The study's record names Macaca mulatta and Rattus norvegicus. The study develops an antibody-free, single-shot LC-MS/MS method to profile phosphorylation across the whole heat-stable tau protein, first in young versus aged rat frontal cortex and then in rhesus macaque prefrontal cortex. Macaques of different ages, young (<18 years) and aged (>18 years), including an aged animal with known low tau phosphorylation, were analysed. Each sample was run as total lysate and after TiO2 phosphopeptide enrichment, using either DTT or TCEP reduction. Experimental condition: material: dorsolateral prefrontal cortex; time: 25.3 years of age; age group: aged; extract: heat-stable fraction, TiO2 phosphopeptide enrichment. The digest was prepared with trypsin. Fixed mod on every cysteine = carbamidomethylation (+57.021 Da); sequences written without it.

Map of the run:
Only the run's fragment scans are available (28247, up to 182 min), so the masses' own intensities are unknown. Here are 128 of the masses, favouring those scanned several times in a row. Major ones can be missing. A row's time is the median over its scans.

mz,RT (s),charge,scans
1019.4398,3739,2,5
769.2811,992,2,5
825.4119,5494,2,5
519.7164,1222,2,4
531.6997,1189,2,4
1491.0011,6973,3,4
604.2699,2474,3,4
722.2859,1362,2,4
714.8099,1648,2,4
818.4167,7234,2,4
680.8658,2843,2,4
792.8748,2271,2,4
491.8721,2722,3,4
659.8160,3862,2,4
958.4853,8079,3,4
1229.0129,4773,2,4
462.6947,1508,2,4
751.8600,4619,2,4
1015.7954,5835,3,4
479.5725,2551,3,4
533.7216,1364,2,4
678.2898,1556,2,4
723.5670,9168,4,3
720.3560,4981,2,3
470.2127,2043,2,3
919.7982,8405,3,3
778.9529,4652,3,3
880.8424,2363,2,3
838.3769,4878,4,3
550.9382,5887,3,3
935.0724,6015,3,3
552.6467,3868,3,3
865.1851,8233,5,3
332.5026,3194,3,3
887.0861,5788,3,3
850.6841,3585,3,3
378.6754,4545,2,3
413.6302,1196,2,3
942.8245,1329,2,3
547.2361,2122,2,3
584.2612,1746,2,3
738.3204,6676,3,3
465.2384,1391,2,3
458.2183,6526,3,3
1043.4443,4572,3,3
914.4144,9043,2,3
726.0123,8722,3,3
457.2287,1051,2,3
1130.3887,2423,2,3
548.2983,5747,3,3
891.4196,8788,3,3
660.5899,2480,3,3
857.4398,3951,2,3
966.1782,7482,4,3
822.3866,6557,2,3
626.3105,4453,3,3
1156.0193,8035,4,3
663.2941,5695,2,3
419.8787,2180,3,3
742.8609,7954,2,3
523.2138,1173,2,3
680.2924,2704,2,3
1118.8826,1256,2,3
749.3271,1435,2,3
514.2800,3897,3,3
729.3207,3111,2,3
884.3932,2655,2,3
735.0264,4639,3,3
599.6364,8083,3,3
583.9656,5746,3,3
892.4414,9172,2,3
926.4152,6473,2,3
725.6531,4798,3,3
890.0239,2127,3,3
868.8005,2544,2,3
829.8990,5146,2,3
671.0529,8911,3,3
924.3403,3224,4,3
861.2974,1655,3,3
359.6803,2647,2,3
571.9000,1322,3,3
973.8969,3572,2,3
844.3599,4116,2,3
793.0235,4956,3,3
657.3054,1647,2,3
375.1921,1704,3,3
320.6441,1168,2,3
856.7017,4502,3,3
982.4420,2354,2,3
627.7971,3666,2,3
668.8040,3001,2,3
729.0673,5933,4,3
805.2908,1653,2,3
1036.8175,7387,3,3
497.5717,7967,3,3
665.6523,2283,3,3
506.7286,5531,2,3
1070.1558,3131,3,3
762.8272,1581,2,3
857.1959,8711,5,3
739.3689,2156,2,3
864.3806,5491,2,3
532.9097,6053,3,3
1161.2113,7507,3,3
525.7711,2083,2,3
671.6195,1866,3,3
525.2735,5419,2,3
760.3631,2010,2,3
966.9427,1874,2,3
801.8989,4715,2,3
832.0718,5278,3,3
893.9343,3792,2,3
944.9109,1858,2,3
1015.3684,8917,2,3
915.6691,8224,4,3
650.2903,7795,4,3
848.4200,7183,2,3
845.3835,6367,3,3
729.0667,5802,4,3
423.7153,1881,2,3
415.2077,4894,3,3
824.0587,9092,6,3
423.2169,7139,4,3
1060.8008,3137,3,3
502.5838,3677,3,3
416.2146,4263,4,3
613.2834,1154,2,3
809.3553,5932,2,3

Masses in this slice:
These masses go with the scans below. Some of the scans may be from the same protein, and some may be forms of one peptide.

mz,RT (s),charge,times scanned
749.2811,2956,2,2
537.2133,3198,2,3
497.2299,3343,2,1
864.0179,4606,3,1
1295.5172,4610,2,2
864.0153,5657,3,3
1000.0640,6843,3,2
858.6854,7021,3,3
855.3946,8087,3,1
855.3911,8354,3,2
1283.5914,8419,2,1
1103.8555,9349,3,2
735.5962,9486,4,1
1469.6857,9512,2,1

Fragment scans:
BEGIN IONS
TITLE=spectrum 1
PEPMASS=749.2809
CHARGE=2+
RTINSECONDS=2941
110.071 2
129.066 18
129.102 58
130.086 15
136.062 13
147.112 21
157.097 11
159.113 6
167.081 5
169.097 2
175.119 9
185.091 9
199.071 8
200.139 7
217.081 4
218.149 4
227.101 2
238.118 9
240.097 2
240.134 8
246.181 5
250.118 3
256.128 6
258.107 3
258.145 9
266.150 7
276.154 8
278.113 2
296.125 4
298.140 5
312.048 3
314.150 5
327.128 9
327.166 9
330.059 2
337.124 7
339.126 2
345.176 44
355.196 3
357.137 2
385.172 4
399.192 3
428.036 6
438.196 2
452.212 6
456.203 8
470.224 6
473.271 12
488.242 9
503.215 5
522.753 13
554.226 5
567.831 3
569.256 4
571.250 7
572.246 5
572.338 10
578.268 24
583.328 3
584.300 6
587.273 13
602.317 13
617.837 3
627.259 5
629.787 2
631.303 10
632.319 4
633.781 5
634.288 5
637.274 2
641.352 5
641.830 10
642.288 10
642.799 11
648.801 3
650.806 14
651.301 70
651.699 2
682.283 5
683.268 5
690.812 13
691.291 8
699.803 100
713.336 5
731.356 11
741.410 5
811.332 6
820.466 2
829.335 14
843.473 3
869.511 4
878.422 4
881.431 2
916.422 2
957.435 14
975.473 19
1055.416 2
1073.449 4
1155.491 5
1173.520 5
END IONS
Fragment assignments:
147.112	y1 +K
276.154	y2 +E
571.250	y4 +KS(+79.97)
829.335	y6 +EE
1073.449	y8 +PF
129.066	b2 +GA
258.107	b3 +E
1055.416	b9
129.102	y1-H2O
130.086	y1-NH3
258.145	y2-H2O
345.176	y3-H3PO4
473.271	y4-H3PO4
554.226	y4-NH3
602.317	y5-H3PO4
682.283	y5-H2O
683.268	y5-NH3
731.356	y6-H3PO4
811.332	y6-H2O
878.422	y7-H3PO4
975.473	y8-H3PO4
488.242	y8-H3PO4++
240.097	b3-H2O
327.128	b4-H3PO4
957.435	b9-H3PO4
503.215	int PFEE
631.303	int PFEEK
Peptide candidates:
1) GAES(+79.97)PFEEKS(+79.97)EK - 99%

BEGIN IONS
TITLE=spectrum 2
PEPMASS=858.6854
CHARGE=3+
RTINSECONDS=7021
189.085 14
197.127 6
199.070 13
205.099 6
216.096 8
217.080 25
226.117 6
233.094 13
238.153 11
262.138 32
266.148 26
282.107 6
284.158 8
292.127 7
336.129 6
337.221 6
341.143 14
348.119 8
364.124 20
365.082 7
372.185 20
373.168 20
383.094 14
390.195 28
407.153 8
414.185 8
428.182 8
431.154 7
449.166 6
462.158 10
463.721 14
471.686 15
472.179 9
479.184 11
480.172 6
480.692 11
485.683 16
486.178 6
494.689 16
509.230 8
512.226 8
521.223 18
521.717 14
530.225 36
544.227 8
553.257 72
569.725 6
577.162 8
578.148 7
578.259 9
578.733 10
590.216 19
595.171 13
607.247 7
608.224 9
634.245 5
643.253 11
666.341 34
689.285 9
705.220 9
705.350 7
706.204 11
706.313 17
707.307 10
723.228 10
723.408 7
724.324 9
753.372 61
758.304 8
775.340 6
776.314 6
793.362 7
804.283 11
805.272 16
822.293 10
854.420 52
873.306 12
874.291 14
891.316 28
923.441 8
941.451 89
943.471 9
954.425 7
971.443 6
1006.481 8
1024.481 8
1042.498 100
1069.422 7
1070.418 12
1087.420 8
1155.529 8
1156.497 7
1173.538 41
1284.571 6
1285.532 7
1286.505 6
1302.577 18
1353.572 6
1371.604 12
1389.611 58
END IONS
Fragment assignments:
262.138	y2 +DK
390.195	y3 +Q
553.257	y4 +Y
666.341	y5 +L
753.372	y6 +S
854.420	y7 +T
941.451	y8 +S
1042.498	y9 +T
1173.538	y10 +M
1302.577	y11 +E
1389.611	y12 +S
793.362	y14++ +PV
216.096	b2 +QS
383.094	b3 +S(+79.97)
595.171	b5 +PD
723.228	b6 +Q
822.293	b7 +V
372.185	y3-H2O
373.168	y3-NH3
923.441	y8-H2O
1024.481	y9-H2O
1155.529	y10-H2O
1284.571	y11-H2O
1371.604	y12-H2O
199.070	b2-NH3
365.082	b3-H2O
577.162	b5-H2O
578.148	b5-NH3
705.220	b6-H2O
706.204	b6-NH3
724.324	b7-H3PO4
804.283	b7-H2O
805.272	b7-NH3
891.316	b8-H3PO4
189.085	int TS
197.127	int PV
205.099	int MT-CO
217.080	int SE
233.094	int MT
266.148	int PVS-H2O
284.158	int PVS
292.127	int YQ
341.143	int PDQ
348.119	int SEM
364.124	int VS(+79.97)P
407.153	int YQD
449.166	int SEMT
Peptide candidates:
1) QSS(+79.97)PDQVS(+79.97)PVSEMTSTSLYQDK - 99%

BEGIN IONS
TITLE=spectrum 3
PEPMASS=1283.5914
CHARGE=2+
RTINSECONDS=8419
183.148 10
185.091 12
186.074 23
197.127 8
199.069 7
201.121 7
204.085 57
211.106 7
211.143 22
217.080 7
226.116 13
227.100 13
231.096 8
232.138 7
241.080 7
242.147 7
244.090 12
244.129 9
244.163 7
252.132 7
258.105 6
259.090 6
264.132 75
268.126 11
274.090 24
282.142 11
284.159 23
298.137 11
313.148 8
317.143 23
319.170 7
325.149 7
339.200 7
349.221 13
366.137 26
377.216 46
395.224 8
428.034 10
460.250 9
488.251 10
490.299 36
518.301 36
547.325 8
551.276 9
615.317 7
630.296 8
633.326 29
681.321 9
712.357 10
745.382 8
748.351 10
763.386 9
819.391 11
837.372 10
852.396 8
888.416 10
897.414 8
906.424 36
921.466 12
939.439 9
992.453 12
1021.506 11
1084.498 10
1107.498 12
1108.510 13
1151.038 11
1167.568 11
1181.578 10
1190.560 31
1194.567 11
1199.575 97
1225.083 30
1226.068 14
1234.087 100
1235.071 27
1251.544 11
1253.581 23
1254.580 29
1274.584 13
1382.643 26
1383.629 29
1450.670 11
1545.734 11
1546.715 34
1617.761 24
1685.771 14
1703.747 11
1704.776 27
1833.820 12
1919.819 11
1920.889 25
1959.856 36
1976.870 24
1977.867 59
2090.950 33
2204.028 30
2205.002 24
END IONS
Fragment assignments:
232.138	y2 +GR
319.170	y3 +S
518.301	y5 +KA
633.326	y6 +D
748.351	y7 +D
819.391	y8 +A
906.424	y9 +S
1382.643	y13
852.396	y16++ +SAY
1976.870	y19 +GSE
615.317	y6-H2O
888.416	y9-H2O
1685.771	y16-H2O
1959.856	y19-NH3
1190.560	y23-NH3++
264.132	b3-H3PO4
377.216	b4-H3PO4
490.299	b5-H3PO4
547.325	b6-H3PO4
763.386	b8-H3PO4
921.466	b10-H3PO4
1833.820	b18-H3PO4
1977.867	y19 M+1
Peptide candidates:
1) S(+79.97)PPLIGSESAYESFLSADDKASGR with an M+2 precursor - 40%
2) SPPLIGS(+79.97)ESAYESFLSADDKASGR with an M+2 precursor - 35%
3) SPPLIGSES(+79.97)AYESFLSADDKASGR with an M+2 precursor - 25%
Positional isomers that this scan does not fully resolve.

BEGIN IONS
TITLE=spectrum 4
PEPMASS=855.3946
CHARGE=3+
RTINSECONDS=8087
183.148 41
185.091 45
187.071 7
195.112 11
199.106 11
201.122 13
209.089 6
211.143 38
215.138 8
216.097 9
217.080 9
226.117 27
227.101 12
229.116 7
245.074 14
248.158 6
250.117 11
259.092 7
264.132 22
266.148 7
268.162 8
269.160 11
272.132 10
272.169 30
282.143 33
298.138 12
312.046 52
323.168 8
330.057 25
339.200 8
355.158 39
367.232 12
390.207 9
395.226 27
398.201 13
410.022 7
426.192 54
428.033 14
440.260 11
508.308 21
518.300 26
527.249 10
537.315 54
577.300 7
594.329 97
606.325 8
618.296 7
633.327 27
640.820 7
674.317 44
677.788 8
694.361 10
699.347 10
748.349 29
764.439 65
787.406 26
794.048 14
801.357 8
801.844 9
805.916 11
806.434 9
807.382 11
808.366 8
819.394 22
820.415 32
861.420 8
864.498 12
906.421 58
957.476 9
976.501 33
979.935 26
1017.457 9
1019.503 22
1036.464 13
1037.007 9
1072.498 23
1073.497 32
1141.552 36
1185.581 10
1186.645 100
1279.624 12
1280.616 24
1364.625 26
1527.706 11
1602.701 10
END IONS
Fragment assignments:
390.207	y4
518.300	y5 +K
633.327	y6 +D
748.349	y7 +D
819.394	y8 +A
906.421	y9 +S
1019.503	y10 +L
185.091	b2 +SP
282.143	b3 +P
395.226	b4 +L
508.308	b5 +I
618.296	y12-H3PO4++
1364.625	y13-H3PO4
1527.706	y14-H3PO4
979.935	y19-H3PO4++
1141.552	y22-H3PO4++
264.132	b3-H2O
367.232	a4
216.097	int ASG
Peptide candidates:
1) SPPLIGSESAYES(+79.97)FLSADDKASGR - 90%

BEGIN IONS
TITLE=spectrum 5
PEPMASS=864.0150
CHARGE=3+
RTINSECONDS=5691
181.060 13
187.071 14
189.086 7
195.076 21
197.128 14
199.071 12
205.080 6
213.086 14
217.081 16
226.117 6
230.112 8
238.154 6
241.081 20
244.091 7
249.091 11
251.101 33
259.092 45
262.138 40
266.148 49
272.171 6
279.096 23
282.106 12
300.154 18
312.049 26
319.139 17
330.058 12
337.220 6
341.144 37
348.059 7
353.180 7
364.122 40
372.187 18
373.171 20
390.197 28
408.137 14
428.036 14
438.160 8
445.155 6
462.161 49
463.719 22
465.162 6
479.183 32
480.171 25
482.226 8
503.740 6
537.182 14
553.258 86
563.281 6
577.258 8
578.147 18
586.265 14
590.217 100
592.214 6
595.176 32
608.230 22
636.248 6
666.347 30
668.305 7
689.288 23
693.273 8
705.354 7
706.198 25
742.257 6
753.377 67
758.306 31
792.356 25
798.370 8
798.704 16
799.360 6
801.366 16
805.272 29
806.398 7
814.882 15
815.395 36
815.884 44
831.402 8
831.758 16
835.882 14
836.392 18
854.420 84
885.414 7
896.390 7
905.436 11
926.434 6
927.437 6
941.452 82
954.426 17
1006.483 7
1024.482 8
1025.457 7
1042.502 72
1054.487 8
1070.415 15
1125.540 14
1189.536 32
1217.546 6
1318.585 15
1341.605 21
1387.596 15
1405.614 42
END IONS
Compared with scan 2, this peptide measures about 15.99 Da heavier. Recurring here: that scan's y2, y3, y4, y5, y6, y7, y8 and y9. Shifted by that mass, divided by the ion's charge: that scan's y10 to 1189.536, y11 to 1318.585, y12 to 1405.614, y14++ to 801.366.
Fragment assignments:
262.138	y2 +DK
390.197	y3 +Q
553.258	y4 +Y
666.347	y5 +L
753.377	y6 +S
854.420	y7 +T
941.452	y8 +S
1042.502	y9 +T
1189.536	y10 +M(+15.99)
1318.585	y11 +E
1405.614	y12 +S
801.366	y14++ +PV
595.176	b5
372.187	y3-H2O
373.171	y3-NH3
1024.482	y9-H2O
1125.540	y10-CH4SO
586.265	y10-H2O++
1341.605	y12-CH4SO
1387.596	y12-H2O
792.356	y14-H2O++
835.882	y15-H3PO4++
885.414	y16-H3PO4++
199.071	b2-NH3
578.147	b5-NH3
706.198	b6-NH3
805.272	b7-NH3
189.086	int TS
197.128	int PV
213.086	int PD
217.081	int SE
244.091	int DQ
249.091	int M(+15.99)T
341.144	int PDQ
465.162	int SEM(+15.99)T
Peptide candidates:
1) QSS(+79.97)PDQVS(+79.97)PVSEM(+15.99)TSTSLYQDK - 90%
2) QS(+79.97)SPDQVS(+79.97)PVSEM(+15.99)TSTSLYQDK - 5%
Positional isomers that this scan does not fully resolve.

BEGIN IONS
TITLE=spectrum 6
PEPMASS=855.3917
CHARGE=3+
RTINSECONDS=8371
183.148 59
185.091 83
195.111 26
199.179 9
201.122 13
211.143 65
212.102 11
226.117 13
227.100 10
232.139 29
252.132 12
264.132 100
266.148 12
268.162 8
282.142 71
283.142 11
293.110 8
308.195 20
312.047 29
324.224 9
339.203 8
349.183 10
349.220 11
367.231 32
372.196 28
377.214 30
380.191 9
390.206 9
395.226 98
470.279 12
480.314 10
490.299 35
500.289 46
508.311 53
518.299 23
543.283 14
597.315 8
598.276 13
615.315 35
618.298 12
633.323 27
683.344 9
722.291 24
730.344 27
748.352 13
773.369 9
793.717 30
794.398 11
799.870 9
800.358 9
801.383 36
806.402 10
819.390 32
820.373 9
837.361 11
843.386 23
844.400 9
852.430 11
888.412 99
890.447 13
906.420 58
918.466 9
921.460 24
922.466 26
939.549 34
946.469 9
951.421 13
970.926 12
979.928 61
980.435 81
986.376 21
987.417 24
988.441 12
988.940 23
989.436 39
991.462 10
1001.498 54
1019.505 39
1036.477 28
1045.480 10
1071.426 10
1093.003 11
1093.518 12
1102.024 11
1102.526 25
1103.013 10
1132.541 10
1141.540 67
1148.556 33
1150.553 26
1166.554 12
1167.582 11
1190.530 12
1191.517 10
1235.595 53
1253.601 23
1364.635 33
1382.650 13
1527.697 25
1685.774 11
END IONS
The same precursor as scan 4, but 5 min later. A modification may sit on another residue here, which would move the fragments between the two sites. The peaks in common include scan 4's b3, b4, b5, y4, y5, y6, y7 and y8.
Fragment assignments:
232.139	y2 +GR
390.206	y4 +AS
518.299	y5 +K
633.323	y6 +D
748.352	y7 +D
819.390	y8 +A
986.376	y9 +S(+79.97)
1190.530	y22++
185.091	b2 +SP
282.142	b3 +P
395.226	b4 +L
508.311	b5 +I
1102.526	b11
372.196	y4-H2O
500.289	y5-H2O
615.315	y6-H2O
730.344	y7-H2O
801.383	y8-H2O
888.412	y9-H3PO4
1001.498	y10-H3PO4
1148.556	y11-H3PO4
1235.595	y12-H3PO4
618.298	y12-H3PO4++
1364.635	y13-H3PO4
1527.697	y14-H3PO4
799.870	y15-H3PO4++
1685.774	y16-H3PO4
843.386	y16-H3PO4++
951.421	y18-H3PO4++
979.928	y19-H3PO4++
1036.477	y20-H3PO4++
1093.003	y21-H3PO4++
1141.540	y22-H3PO4++
264.132	b3-H2O
377.214	b4-H2O
490.299	b5-H2O
921.460	b10-H2O
367.231	a4
480.314	a5
183.148	int PL-CO
195.111	int PP
211.143	int PL
293.110	int YE
308.195	int PPL
324.224	int PLI
922.466	b10-H2O M+1
980.435	y19-H3PO4++ M+1
Peptide candidates:
1) SPPLIGSESAYESFLS(+79.97)ADDKASGR - 60%
2) SPPLIGSESAYES(+79.97)FLSADDKASGR - 20%
3) SPPLIGSESAYESFLSADDKAS(+79.97)GR - 20%
Positional isomers that this scan does not fully resolve.

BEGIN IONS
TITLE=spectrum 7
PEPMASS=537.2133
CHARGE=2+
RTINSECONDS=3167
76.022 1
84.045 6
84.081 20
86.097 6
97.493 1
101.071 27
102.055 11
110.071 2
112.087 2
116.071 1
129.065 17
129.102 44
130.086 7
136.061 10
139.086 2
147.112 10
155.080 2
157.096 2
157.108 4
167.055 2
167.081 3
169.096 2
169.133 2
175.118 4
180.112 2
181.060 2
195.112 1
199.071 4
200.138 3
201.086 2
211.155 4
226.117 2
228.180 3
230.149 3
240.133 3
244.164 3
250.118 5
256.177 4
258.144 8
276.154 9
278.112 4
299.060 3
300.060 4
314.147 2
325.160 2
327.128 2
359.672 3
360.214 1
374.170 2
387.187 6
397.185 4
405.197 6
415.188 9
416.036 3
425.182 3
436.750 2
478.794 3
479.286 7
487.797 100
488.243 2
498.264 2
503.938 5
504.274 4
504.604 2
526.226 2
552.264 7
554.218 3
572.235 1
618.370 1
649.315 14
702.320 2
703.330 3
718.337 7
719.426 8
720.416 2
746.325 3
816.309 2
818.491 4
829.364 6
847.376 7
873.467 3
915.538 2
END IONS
Relative to scan 1, the neutral mass is about 424.14 Da lighter. Recurring here: that scan's b2, y1 and y2. Shifted by that mass: that scan's y6 to 405.197 (y3 here), y8 to 649.315 (y5 here).
Fragment assignments:
147.112	y1 +K
276.154	y2 +E
405.197	y3 +E
552.264	y4 +F
649.315	y5 +P
325.160	y5++
816.309	y6 +S(+79.97)
129.065	b2 +GA
129.102	y1-H2O
130.086	y1-NH3
258.144	y2-H2O
387.187	y3-H2O
718.337	y6-H3PO4
359.672	y6-H3PO4++
847.376	y7-H3PO4
327.128	b4-H3PO4
101.071	a2
374.170	int PFE
84.045	imm. E-H2O
84.081	imm. K-NH3
102.055	imm. E
Peptide candidates:
1) GAES(+79.97)PFEEK - 99%

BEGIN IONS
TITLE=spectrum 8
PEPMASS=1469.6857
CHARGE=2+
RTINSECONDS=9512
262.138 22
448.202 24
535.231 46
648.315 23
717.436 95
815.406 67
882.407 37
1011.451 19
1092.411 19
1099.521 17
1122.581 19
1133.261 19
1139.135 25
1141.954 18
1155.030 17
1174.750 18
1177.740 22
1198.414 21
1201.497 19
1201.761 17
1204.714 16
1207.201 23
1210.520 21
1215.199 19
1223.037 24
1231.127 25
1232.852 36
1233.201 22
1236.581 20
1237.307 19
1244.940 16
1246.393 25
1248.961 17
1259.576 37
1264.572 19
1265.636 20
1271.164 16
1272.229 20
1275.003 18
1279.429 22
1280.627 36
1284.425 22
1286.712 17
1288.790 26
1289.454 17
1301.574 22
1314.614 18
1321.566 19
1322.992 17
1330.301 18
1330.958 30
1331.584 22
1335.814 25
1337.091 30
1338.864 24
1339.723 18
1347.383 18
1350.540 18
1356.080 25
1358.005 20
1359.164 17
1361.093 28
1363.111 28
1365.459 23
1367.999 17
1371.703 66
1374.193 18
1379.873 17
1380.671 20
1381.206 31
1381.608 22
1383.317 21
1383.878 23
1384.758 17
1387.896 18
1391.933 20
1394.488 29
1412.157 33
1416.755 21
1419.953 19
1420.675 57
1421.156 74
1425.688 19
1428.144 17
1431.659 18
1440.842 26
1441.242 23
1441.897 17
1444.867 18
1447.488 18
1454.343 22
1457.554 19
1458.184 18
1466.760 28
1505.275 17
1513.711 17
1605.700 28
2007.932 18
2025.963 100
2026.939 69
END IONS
Fragment assignments:
262.138	y2 +DK
448.202	y4 +AD
535.231	y5 +S
648.315	y6 +L
882.407	y8 +SF
1011.451	y9 +E
1605.700	y15
2025.963	y19
2007.932	y19-H2O
1223.037	y22-NH3++
1231.127	y23-H3PO4++
1314.614	y24-H3PO4++
815.406	b7-H3PO4
1122.581	b10-H3PO4
1420.675	precursor-H3PO4++
Peptide candidates:
1) VLS(+79.97)PLRS(+79.97)PPLIGSESAYESFLSADDK - 90%

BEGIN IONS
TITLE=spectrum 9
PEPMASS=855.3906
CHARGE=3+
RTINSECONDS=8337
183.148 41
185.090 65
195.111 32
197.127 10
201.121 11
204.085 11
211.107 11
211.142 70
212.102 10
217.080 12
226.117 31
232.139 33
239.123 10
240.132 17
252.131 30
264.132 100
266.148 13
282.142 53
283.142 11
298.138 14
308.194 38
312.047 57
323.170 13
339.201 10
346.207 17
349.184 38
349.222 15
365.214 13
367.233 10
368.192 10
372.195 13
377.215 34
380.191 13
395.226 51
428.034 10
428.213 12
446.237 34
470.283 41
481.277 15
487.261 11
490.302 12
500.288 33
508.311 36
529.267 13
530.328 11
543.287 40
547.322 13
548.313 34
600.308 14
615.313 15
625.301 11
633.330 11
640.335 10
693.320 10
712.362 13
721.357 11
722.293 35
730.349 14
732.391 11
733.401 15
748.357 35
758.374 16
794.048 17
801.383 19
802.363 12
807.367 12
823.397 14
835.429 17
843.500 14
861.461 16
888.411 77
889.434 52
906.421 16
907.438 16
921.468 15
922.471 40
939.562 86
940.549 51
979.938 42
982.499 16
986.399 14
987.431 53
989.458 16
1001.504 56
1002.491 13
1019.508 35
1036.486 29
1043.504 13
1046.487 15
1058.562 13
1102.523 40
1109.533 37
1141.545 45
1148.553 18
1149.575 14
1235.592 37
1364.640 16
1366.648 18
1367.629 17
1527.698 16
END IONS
The same precursor as scan 4, but 4 min later. A modification may sit on another residue here, which would move the fragments between the two sites. The peaks in common include scan 4's b2, b3, b4 and b5.
Fragment assignments:
232.139	y2 +GR
185.090	b2 +SP
282.142	b3 +P
395.226	b4 +L
508.311	b5 +I
1102.523	b11
372.195	y4-H3PO4
500.288	y5-H3PO4
615.313	y6-H3PO4
730.349	y7-H3PO4
801.383	y8-H3PO4
888.411	y9-H3PO4
1148.553	y11-H3PO4
1235.592	y12-H3PO4
1364.640	y13-H3PO4
1527.698	y14-H3PO4
979.938	y19-H3PO4++
1141.545	y22-H3PO4++
264.132	b3-H2O
377.215	b4-H2O
490.302	b5-H2O
547.322	b6-H2O
921.468	b10-H2O
367.233	a4
308.194	int PPL
Peptide candidates:
1) SPPLIGSESAYESFLSADDKAS(+79.97)GR - 98%

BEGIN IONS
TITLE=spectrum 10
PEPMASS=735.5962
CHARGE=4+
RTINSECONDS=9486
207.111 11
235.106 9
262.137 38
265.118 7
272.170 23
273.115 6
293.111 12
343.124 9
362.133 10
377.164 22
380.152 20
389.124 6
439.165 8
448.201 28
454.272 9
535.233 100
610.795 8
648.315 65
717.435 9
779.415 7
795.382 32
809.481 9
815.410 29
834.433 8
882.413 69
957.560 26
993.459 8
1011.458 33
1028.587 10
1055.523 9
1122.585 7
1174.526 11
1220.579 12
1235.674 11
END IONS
Fragment assignments:
262.137	y2 +DK
377.164	y3 +D
448.201	y4 +A
535.233	y5 +S
648.315	y6 +L
795.382	y7 +F
882.413	y8 +S
1011.458	y9 +E
1174.526	y10 +Y
380.152	b3 +VLS(+79.97)
1220.579	b10
610.795	b10++
815.410	b7-H3PO4
1235.674	b11-H3PO4
207.111	int AY-CO
235.106	int AY
265.118	int YE-CO
293.111	int YE
Peptide candidates:
1) VLS(+79.97)PLRS(+79.97)PPLIGSESAYESFLSADDK with an M+1 precursor - 98%

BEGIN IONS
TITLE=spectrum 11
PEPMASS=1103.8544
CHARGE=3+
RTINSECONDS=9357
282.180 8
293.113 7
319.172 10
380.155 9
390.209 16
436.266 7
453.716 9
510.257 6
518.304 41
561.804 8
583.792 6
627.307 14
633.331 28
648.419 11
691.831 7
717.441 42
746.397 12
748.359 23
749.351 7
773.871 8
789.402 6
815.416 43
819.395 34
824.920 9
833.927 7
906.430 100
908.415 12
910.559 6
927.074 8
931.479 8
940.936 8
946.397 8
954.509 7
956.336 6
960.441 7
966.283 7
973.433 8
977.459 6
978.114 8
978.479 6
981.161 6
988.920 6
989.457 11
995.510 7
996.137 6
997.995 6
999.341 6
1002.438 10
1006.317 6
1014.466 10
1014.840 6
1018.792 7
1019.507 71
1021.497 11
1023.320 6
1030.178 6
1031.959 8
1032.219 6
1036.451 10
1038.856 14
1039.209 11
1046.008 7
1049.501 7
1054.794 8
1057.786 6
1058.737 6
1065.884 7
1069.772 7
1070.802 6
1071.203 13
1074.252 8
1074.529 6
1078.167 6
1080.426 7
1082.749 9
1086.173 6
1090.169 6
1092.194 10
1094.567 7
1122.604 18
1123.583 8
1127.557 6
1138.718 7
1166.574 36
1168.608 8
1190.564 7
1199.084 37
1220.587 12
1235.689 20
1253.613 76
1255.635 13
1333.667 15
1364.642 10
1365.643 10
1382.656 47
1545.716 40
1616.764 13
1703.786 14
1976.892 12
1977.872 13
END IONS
Compared with scan 8, the neutral mass is about 371.18 Da heavier. Shifted by that mass: that scan's y2 to 633.331 (y6 here), y4 to 819.395 (y8 here), y5 to 906.430 (y9 here), y6 to 1019.507 (y10 here), y8 to 1253.613 (y12 here).
Fragment assignments:
319.172	y3 +SGR
390.209	y4 +A
518.304	y5 +K
633.331	y6 +D
748.359	y7 +D
819.395	y8 +A
906.430	y9 +S
453.716	y9++
1019.507	y10 +L
510.257	y10++
1166.574	y11 +F
583.792	y11++
1253.613	y12 +S
627.307	y12++
1382.656	y13 +E
691.831	y13++
1545.716	y14 +Y
1616.764	y15 +A
1703.786	y16 +S
960.441	y18++ +SE
1976.892	y19 +G
1199.084	y23++
380.155	b3 +VLS(+79.97)
746.397	b6 +PLR
1220.587	b10
1333.667	b11 +I
1364.642	y13-H2O
1365.643	y13-NH3
908.415	y17-NH3++
1190.564	y23-NH3++
282.180	b3-H3PO4
648.419	b6-H3PO4
815.416	b7-H3PO4
1122.604	b10-H3PO4
561.804	b10-H3PO4++
1235.689	b11-H3PO4
833.927	b16-H3PO4++
1071.203	precursor-H3PO4+++
293.113	int YE
Peptide candidates:
1) VLS(+79.97)PLRS(+79.97)PPLIGSESAYESFLSADDKASGR - 99%

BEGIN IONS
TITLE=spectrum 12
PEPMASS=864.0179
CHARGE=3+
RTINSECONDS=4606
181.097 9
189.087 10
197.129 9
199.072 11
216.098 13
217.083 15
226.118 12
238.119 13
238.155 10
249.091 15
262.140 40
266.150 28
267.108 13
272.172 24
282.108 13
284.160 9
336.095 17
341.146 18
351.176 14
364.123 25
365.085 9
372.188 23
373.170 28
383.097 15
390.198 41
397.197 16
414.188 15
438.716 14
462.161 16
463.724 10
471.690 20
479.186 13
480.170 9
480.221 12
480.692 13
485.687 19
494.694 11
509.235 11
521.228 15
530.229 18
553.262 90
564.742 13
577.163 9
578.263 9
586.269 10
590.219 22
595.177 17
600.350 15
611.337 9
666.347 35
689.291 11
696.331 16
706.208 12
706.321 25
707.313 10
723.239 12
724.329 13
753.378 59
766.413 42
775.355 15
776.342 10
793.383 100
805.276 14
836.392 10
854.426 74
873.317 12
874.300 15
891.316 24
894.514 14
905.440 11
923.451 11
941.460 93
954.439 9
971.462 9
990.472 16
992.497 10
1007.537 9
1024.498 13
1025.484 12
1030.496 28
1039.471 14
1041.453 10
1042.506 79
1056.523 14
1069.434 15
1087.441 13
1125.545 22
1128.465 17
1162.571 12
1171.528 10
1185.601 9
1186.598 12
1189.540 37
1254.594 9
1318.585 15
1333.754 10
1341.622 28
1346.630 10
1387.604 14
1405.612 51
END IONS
Same precursor as scan 5, but 18 min earlier. Shared peaks include scan 5's y5, y6, y7, y8, y9, y10, y11 and y12.
Fragment assignments:
262.140	y2 +DK
390.198	y3 +Q
553.262	y4 +Y
666.347	y5 +L
753.378	y6 +S
854.426	y7 +T
941.460	y8 +S
1042.506	y9 +T
1189.540	y10 +M(+15.99)
1318.585	y11 +E
1405.612	y12 +S
216.098	b2 +QS
383.097	b3 +S(+79.97)
595.177	b5 +PD
723.239	b6 +Q
372.188	y3-H2O
373.170	y3-NH3
923.451	y8-H2O
1024.498	y9-H2O
1025.484	y9-NH3
1125.545	y10-CH4SO
1171.528	y10-H2O
586.269	y10-H2O++
1254.594	y11-CH4SO
1341.622	y12-CH4SO
1387.604	y12-H2O
199.072	b2-NH3
365.085	b3-H2O
577.163	b5-H2O
706.208	b6-NH3
724.329	b7-H3PO4
805.276	b7-NH3
1087.441	b10-H3PO4
189.087	int TS
197.129	int PV
217.083	int SE
249.091	int M(+15.99)T
266.150	int PVS-H2O
284.160	int PVS
341.146	int PDQ
Peptide candidates:
1) QSS(+79.97)PDQVS(+79.97)PVSEM(+15.99)TSTSLYQDK - 98%

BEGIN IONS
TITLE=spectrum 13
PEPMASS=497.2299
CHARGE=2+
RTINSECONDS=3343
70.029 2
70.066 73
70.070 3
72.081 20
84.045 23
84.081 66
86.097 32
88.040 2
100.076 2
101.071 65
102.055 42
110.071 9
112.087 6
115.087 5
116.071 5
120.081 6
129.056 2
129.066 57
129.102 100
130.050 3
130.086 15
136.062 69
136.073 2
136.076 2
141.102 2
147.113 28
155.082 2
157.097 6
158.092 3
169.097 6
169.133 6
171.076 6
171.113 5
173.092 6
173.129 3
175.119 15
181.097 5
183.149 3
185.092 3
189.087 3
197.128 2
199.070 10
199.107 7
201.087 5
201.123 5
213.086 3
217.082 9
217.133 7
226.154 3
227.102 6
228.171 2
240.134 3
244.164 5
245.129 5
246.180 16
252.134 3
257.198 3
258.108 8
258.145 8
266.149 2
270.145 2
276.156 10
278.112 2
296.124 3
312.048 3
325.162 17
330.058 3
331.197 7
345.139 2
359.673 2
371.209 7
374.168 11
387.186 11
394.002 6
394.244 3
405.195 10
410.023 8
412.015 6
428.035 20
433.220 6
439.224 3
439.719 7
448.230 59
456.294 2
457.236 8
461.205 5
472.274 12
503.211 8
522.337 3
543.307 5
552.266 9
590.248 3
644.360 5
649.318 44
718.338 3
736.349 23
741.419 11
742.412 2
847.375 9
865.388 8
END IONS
Against scan 7, this peptide measures about 79.97 Da lighter. Shared peaks include scan 7's b2, y1, y2, y3, y4, y5 and y5++. Moved by the same mass: that scan's y6 to 736.349.
Fragment assignments:
147.113	y1 +K
276.156	y2 +E
405.195	y3 +E
552.266	y4 +F
649.318	y5 +P
325.162	y5++
736.349	y6 +S
865.388	y7 +E
129.066	b2 +GA
258.108	b3 +E
345.139	b4 +S
129.102	y1-H2O
130.086	y1-NH3
258.145	y2-H2O
387.186	y3-H2O
718.338	y6-H2O
359.673	y6-H2O++
847.375	y7-H2O
101.071	a2
374.168	int PFE
461.205	int ESPF
503.211	int PFEE
70.066	imm. P
84.045	imm. E-H2O
84.081	imm. K-NH3
102.055	imm. E
120.081	imm. F
Peptide candidates:
1) GAESPFEEK - 99%

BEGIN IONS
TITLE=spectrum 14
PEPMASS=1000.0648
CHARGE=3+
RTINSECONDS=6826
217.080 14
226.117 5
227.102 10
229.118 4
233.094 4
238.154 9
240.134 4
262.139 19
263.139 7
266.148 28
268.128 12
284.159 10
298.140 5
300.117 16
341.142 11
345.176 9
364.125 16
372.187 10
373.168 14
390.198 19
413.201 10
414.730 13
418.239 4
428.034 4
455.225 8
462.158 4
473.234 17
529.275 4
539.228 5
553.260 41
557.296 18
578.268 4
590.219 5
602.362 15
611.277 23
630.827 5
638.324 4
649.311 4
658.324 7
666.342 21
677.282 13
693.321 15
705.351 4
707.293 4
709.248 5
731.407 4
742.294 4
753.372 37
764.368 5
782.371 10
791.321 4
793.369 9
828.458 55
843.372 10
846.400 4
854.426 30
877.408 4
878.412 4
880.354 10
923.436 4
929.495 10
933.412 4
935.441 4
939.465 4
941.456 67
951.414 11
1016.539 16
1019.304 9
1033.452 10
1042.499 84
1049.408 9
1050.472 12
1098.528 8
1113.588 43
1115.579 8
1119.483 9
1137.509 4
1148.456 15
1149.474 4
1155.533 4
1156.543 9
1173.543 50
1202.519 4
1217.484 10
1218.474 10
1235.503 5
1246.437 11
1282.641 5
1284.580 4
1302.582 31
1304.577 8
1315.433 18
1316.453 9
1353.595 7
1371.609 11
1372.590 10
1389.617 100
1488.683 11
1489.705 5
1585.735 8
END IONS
Relative to scan 2, this peptide measures about 424.14 Da heavier. The peaks in common include that scan's y6, y7, y8, y9, y10, y11, y12 and y14++. Moved by the same mass: that scan's b5 to 1019.304 (b8 here), b7 to 1246.437 (b10 here).
Fragment assignments:
262.139	y2 +DK
390.198	y3 +Q
553.260	y4 +Y
666.342	y5 +L
753.372	y6 +S
854.426	y7 +T
941.456	y8 +S
1042.499	y9 +T
1173.543	y10 +M
1302.582	y11 +E
1389.617	y12 +S
1488.683	y13 +V
1585.735	y14 +P
793.369	y14++
217.080	b2 +SE
345.176	b3 +K
473.234	b4 +Q
1019.304	b8
1246.437	b10 +QV
372.187	y3-H2O
373.168	y3-NH3
268.128	y4-H2O++
649.311	y5-NH3
923.436	y8-H2O
1155.533	y10-H2O
578.268	y10-H2O++
1284.580	y11-H2O
1371.609	y12-H2O
1372.590	y12-NH3
877.408	y16-H3PO4++
455.225	b4-H2O
709.248	b6-H3PO4
1148.456	b10-H3PO4
233.094	int MT
266.148	int PVS-H2O
284.159	int PVS
341.142	int PDQ
364.125	int VS(+79.97)P
413.201	int PVSE
Peptide candidates:
1) SEKQS(+79.97)S(+79.97)PDQVS(+79.97)PVSEMTSTSLYQDK - 95%

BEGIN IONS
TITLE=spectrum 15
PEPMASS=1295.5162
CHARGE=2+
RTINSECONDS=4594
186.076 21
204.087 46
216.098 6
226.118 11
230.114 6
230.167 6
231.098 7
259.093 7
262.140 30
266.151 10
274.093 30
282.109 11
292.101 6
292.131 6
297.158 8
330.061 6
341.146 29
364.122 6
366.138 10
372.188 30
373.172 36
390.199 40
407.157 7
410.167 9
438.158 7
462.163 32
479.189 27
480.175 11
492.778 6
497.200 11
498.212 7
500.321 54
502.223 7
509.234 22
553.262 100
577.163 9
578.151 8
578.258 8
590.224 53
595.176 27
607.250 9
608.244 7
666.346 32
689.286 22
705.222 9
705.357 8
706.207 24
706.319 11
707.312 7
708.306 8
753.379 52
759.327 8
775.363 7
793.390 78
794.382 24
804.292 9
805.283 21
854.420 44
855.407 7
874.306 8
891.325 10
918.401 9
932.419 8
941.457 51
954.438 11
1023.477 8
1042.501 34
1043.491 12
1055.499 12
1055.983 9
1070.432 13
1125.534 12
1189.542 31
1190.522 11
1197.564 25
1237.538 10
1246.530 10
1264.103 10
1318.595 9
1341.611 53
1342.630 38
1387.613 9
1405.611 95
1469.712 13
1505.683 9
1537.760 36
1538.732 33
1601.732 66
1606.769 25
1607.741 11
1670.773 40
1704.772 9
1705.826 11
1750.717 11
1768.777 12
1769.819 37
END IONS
The same neutral mass as scan 5, at another charge, but 18 min earlier. The peaks in common include scan 5's y5, y6, y7, y8, y9, y10, y11 and y12.
Fragment assignments:
262.140	y2 +DK
390.199	y3 +Q
553.262	y4 +Y
666.346	y5 +L
753.379	y6 +S
854.420	y7 +T
941.457	y8 +S
1042.501	y9 +T
1189.542	y10 +M(+15.99)
1318.595	y11 +E
1405.611	y12 +S
1601.732	y14 +PV
216.098	b2 +QS
595.176	b5 +S(+79.97)PD
372.188	y3-H2O
373.172	y3-NH3
1341.611	y12-CH4SO
1387.613	y12-H2O
1670.773	y15-H3PO4
1750.717	y15-H2O
1769.819	y16-H3PO4
497.200	b5-H3PO4
577.163	b5-H2O
578.151	b5-NH3
705.222	b6-H2O
706.207	b6-NH3
804.292	b7-H2O
805.283	b7-NH3
891.325	b8-H3PO4
1246.530	precursor-H3PO4++
292.131	int YQ
341.146	int PDQ
407.157	int YQD
Peptide candidates:
1) QSS(+79.97)PDQVS(+79.97)PVSEM(+15.99)TSTSLYQDK - 90%
2) QS(+79.97)SPDQVS(+79.97)PVSEM(+15.99)TSTSLYQDK - 5%
Positional isomers that this scan does not fully resolve.

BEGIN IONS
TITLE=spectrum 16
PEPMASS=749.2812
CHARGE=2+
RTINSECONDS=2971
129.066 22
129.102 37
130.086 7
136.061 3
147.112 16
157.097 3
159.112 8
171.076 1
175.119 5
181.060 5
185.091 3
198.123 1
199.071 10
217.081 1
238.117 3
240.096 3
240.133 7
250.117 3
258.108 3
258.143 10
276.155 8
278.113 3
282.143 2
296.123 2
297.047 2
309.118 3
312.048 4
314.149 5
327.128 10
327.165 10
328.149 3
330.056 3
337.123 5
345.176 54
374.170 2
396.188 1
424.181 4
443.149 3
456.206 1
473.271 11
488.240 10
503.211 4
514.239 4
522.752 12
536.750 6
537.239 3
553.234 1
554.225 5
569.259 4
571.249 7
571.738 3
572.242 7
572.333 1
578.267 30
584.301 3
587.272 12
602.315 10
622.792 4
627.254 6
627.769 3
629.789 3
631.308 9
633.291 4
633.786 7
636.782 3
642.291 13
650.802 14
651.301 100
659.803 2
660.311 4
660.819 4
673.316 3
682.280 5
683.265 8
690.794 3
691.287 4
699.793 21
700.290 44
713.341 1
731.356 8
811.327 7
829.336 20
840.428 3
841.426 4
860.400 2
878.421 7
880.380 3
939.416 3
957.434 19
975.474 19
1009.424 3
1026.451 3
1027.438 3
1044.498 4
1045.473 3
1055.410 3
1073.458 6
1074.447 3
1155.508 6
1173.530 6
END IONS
The same precursor as scan 1. Recurring here: scan 1's b2, b3, b9, y1, y2, y4, y6 and y8.
Fragment assignments:
147.112	y1 +K
276.155	y2 +E
443.149	y3 +S(+79.97)
571.249	y4 +K
700.290	y5 +E
829.336	y6 +E
1073.458	y8 +PF
537.239	y8++
129.066	b2 +GA
258.108	b3 +E
1055.410	b9
129.102	y1-H2O
130.086	y1-NH3
258.143	y2-H2O
345.176	y3-H3PO4
473.271	y4-H3PO4
553.234	y4-H2O
554.225	y4-NH3
602.315	y5-H3PO4
682.280	y5-H2O
683.265	y5-NH3
731.356	y6-H3PO4
811.327	y6-H2O
878.421	y7-H3PO4
975.474	y8-H3PO4
488.240	y8-H3PO4++
571.738	y9-H3PO4++
240.096	b3-H2O
327.128	b4-H3PO4
424.181	b5-H3PO4
957.434	b9-H3PO4
297.047	int ES(+79.97)
374.170	int PFE
503.211	int PFEE
631.308	int PFEEK
Peptide candidates:
1) GAES(+79.97)PFEEKS(+79.97)EK - 99%

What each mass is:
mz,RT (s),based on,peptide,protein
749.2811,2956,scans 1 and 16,GAES(+79.97)PFEEKS(+79.97)EK,Microtubule-associated protein 1B (G7MU92)
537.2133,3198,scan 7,GAES(+79.97)PFEEK,Microtubule-associated protein 1B (G7MU92)
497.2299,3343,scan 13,GAESPFEEK,Microtubule-associated protein 1B (G7MU92)
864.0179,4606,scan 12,QSS(+79.97)PDQVS(+79.97)PVSEM(+15.99)TSTSLYQDK,Microtubule-associated protein 1B (G7MU92)
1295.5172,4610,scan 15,QSS(+79.97)PDQVS(+79.97)PVSEM(+15.99)TSTSLYQDK (site uncertain),Microtubule-associated protein 1B (G7MU92)
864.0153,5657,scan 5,QSS(+79.97)PDQVS(+79.97)PVSEM(+15.99)TSTSLYQDK (site uncertain),Microtubule-associated protein 1B (G7MU92)
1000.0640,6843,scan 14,SEKQS(+79.97)S(+79.97)PDQVS(+79.97)PVSEMTSTSLYQDK,Microtubule-associated protein 1B (G7MU92)
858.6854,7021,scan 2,QSS(+79.97)PDQVS(+79.97)PVSEMTSTSLYQDK,Microtubule-associated protein 1B (G7MU92)
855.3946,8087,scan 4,SPPLIGSESAYES(+79.97)FLSADDKASGR,Microtubule-associated protein 1B (G7MU92)
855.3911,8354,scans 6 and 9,SPPLIGSESAYESFLSADDKAS(+79.97)GR,Microtubule-associated protein 1B (G7MU92)
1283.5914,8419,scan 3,S(+79.97)PPLIGSESAYESFLSADDKASGR with an M+2 precursor (site uncertain),Microtubule-associated protein 1B (G7MU92)
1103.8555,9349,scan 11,VLS(+79.97)PLRS(+79.97)PPLIGSESAYESFLSADDKASGR,Microtubule-associated protein 1B (G7MU92)
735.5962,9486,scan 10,VLS(+79.97)PLRS(+79.97)PPLIGSESAYESFLSADDK with an M+1 precursor,Microtubule-associated protein 1B (G7MU92)
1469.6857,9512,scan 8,VLS(+79.97)PLRS(+79.97)PPLIGSESAYESFLSADDK,Microtubule-associated protein 1B (G7MU92)

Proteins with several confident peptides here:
- Scans 1, 2, 3, 4, 5, 6, 7, 8, 9, 10, 11, 12, 13, 14, 15 and 16: 7 peptides of Microtubule-associated protein 1B (EGK_16567, G7MU92). These scans cover residues 1394-1457 of its 2468 residues.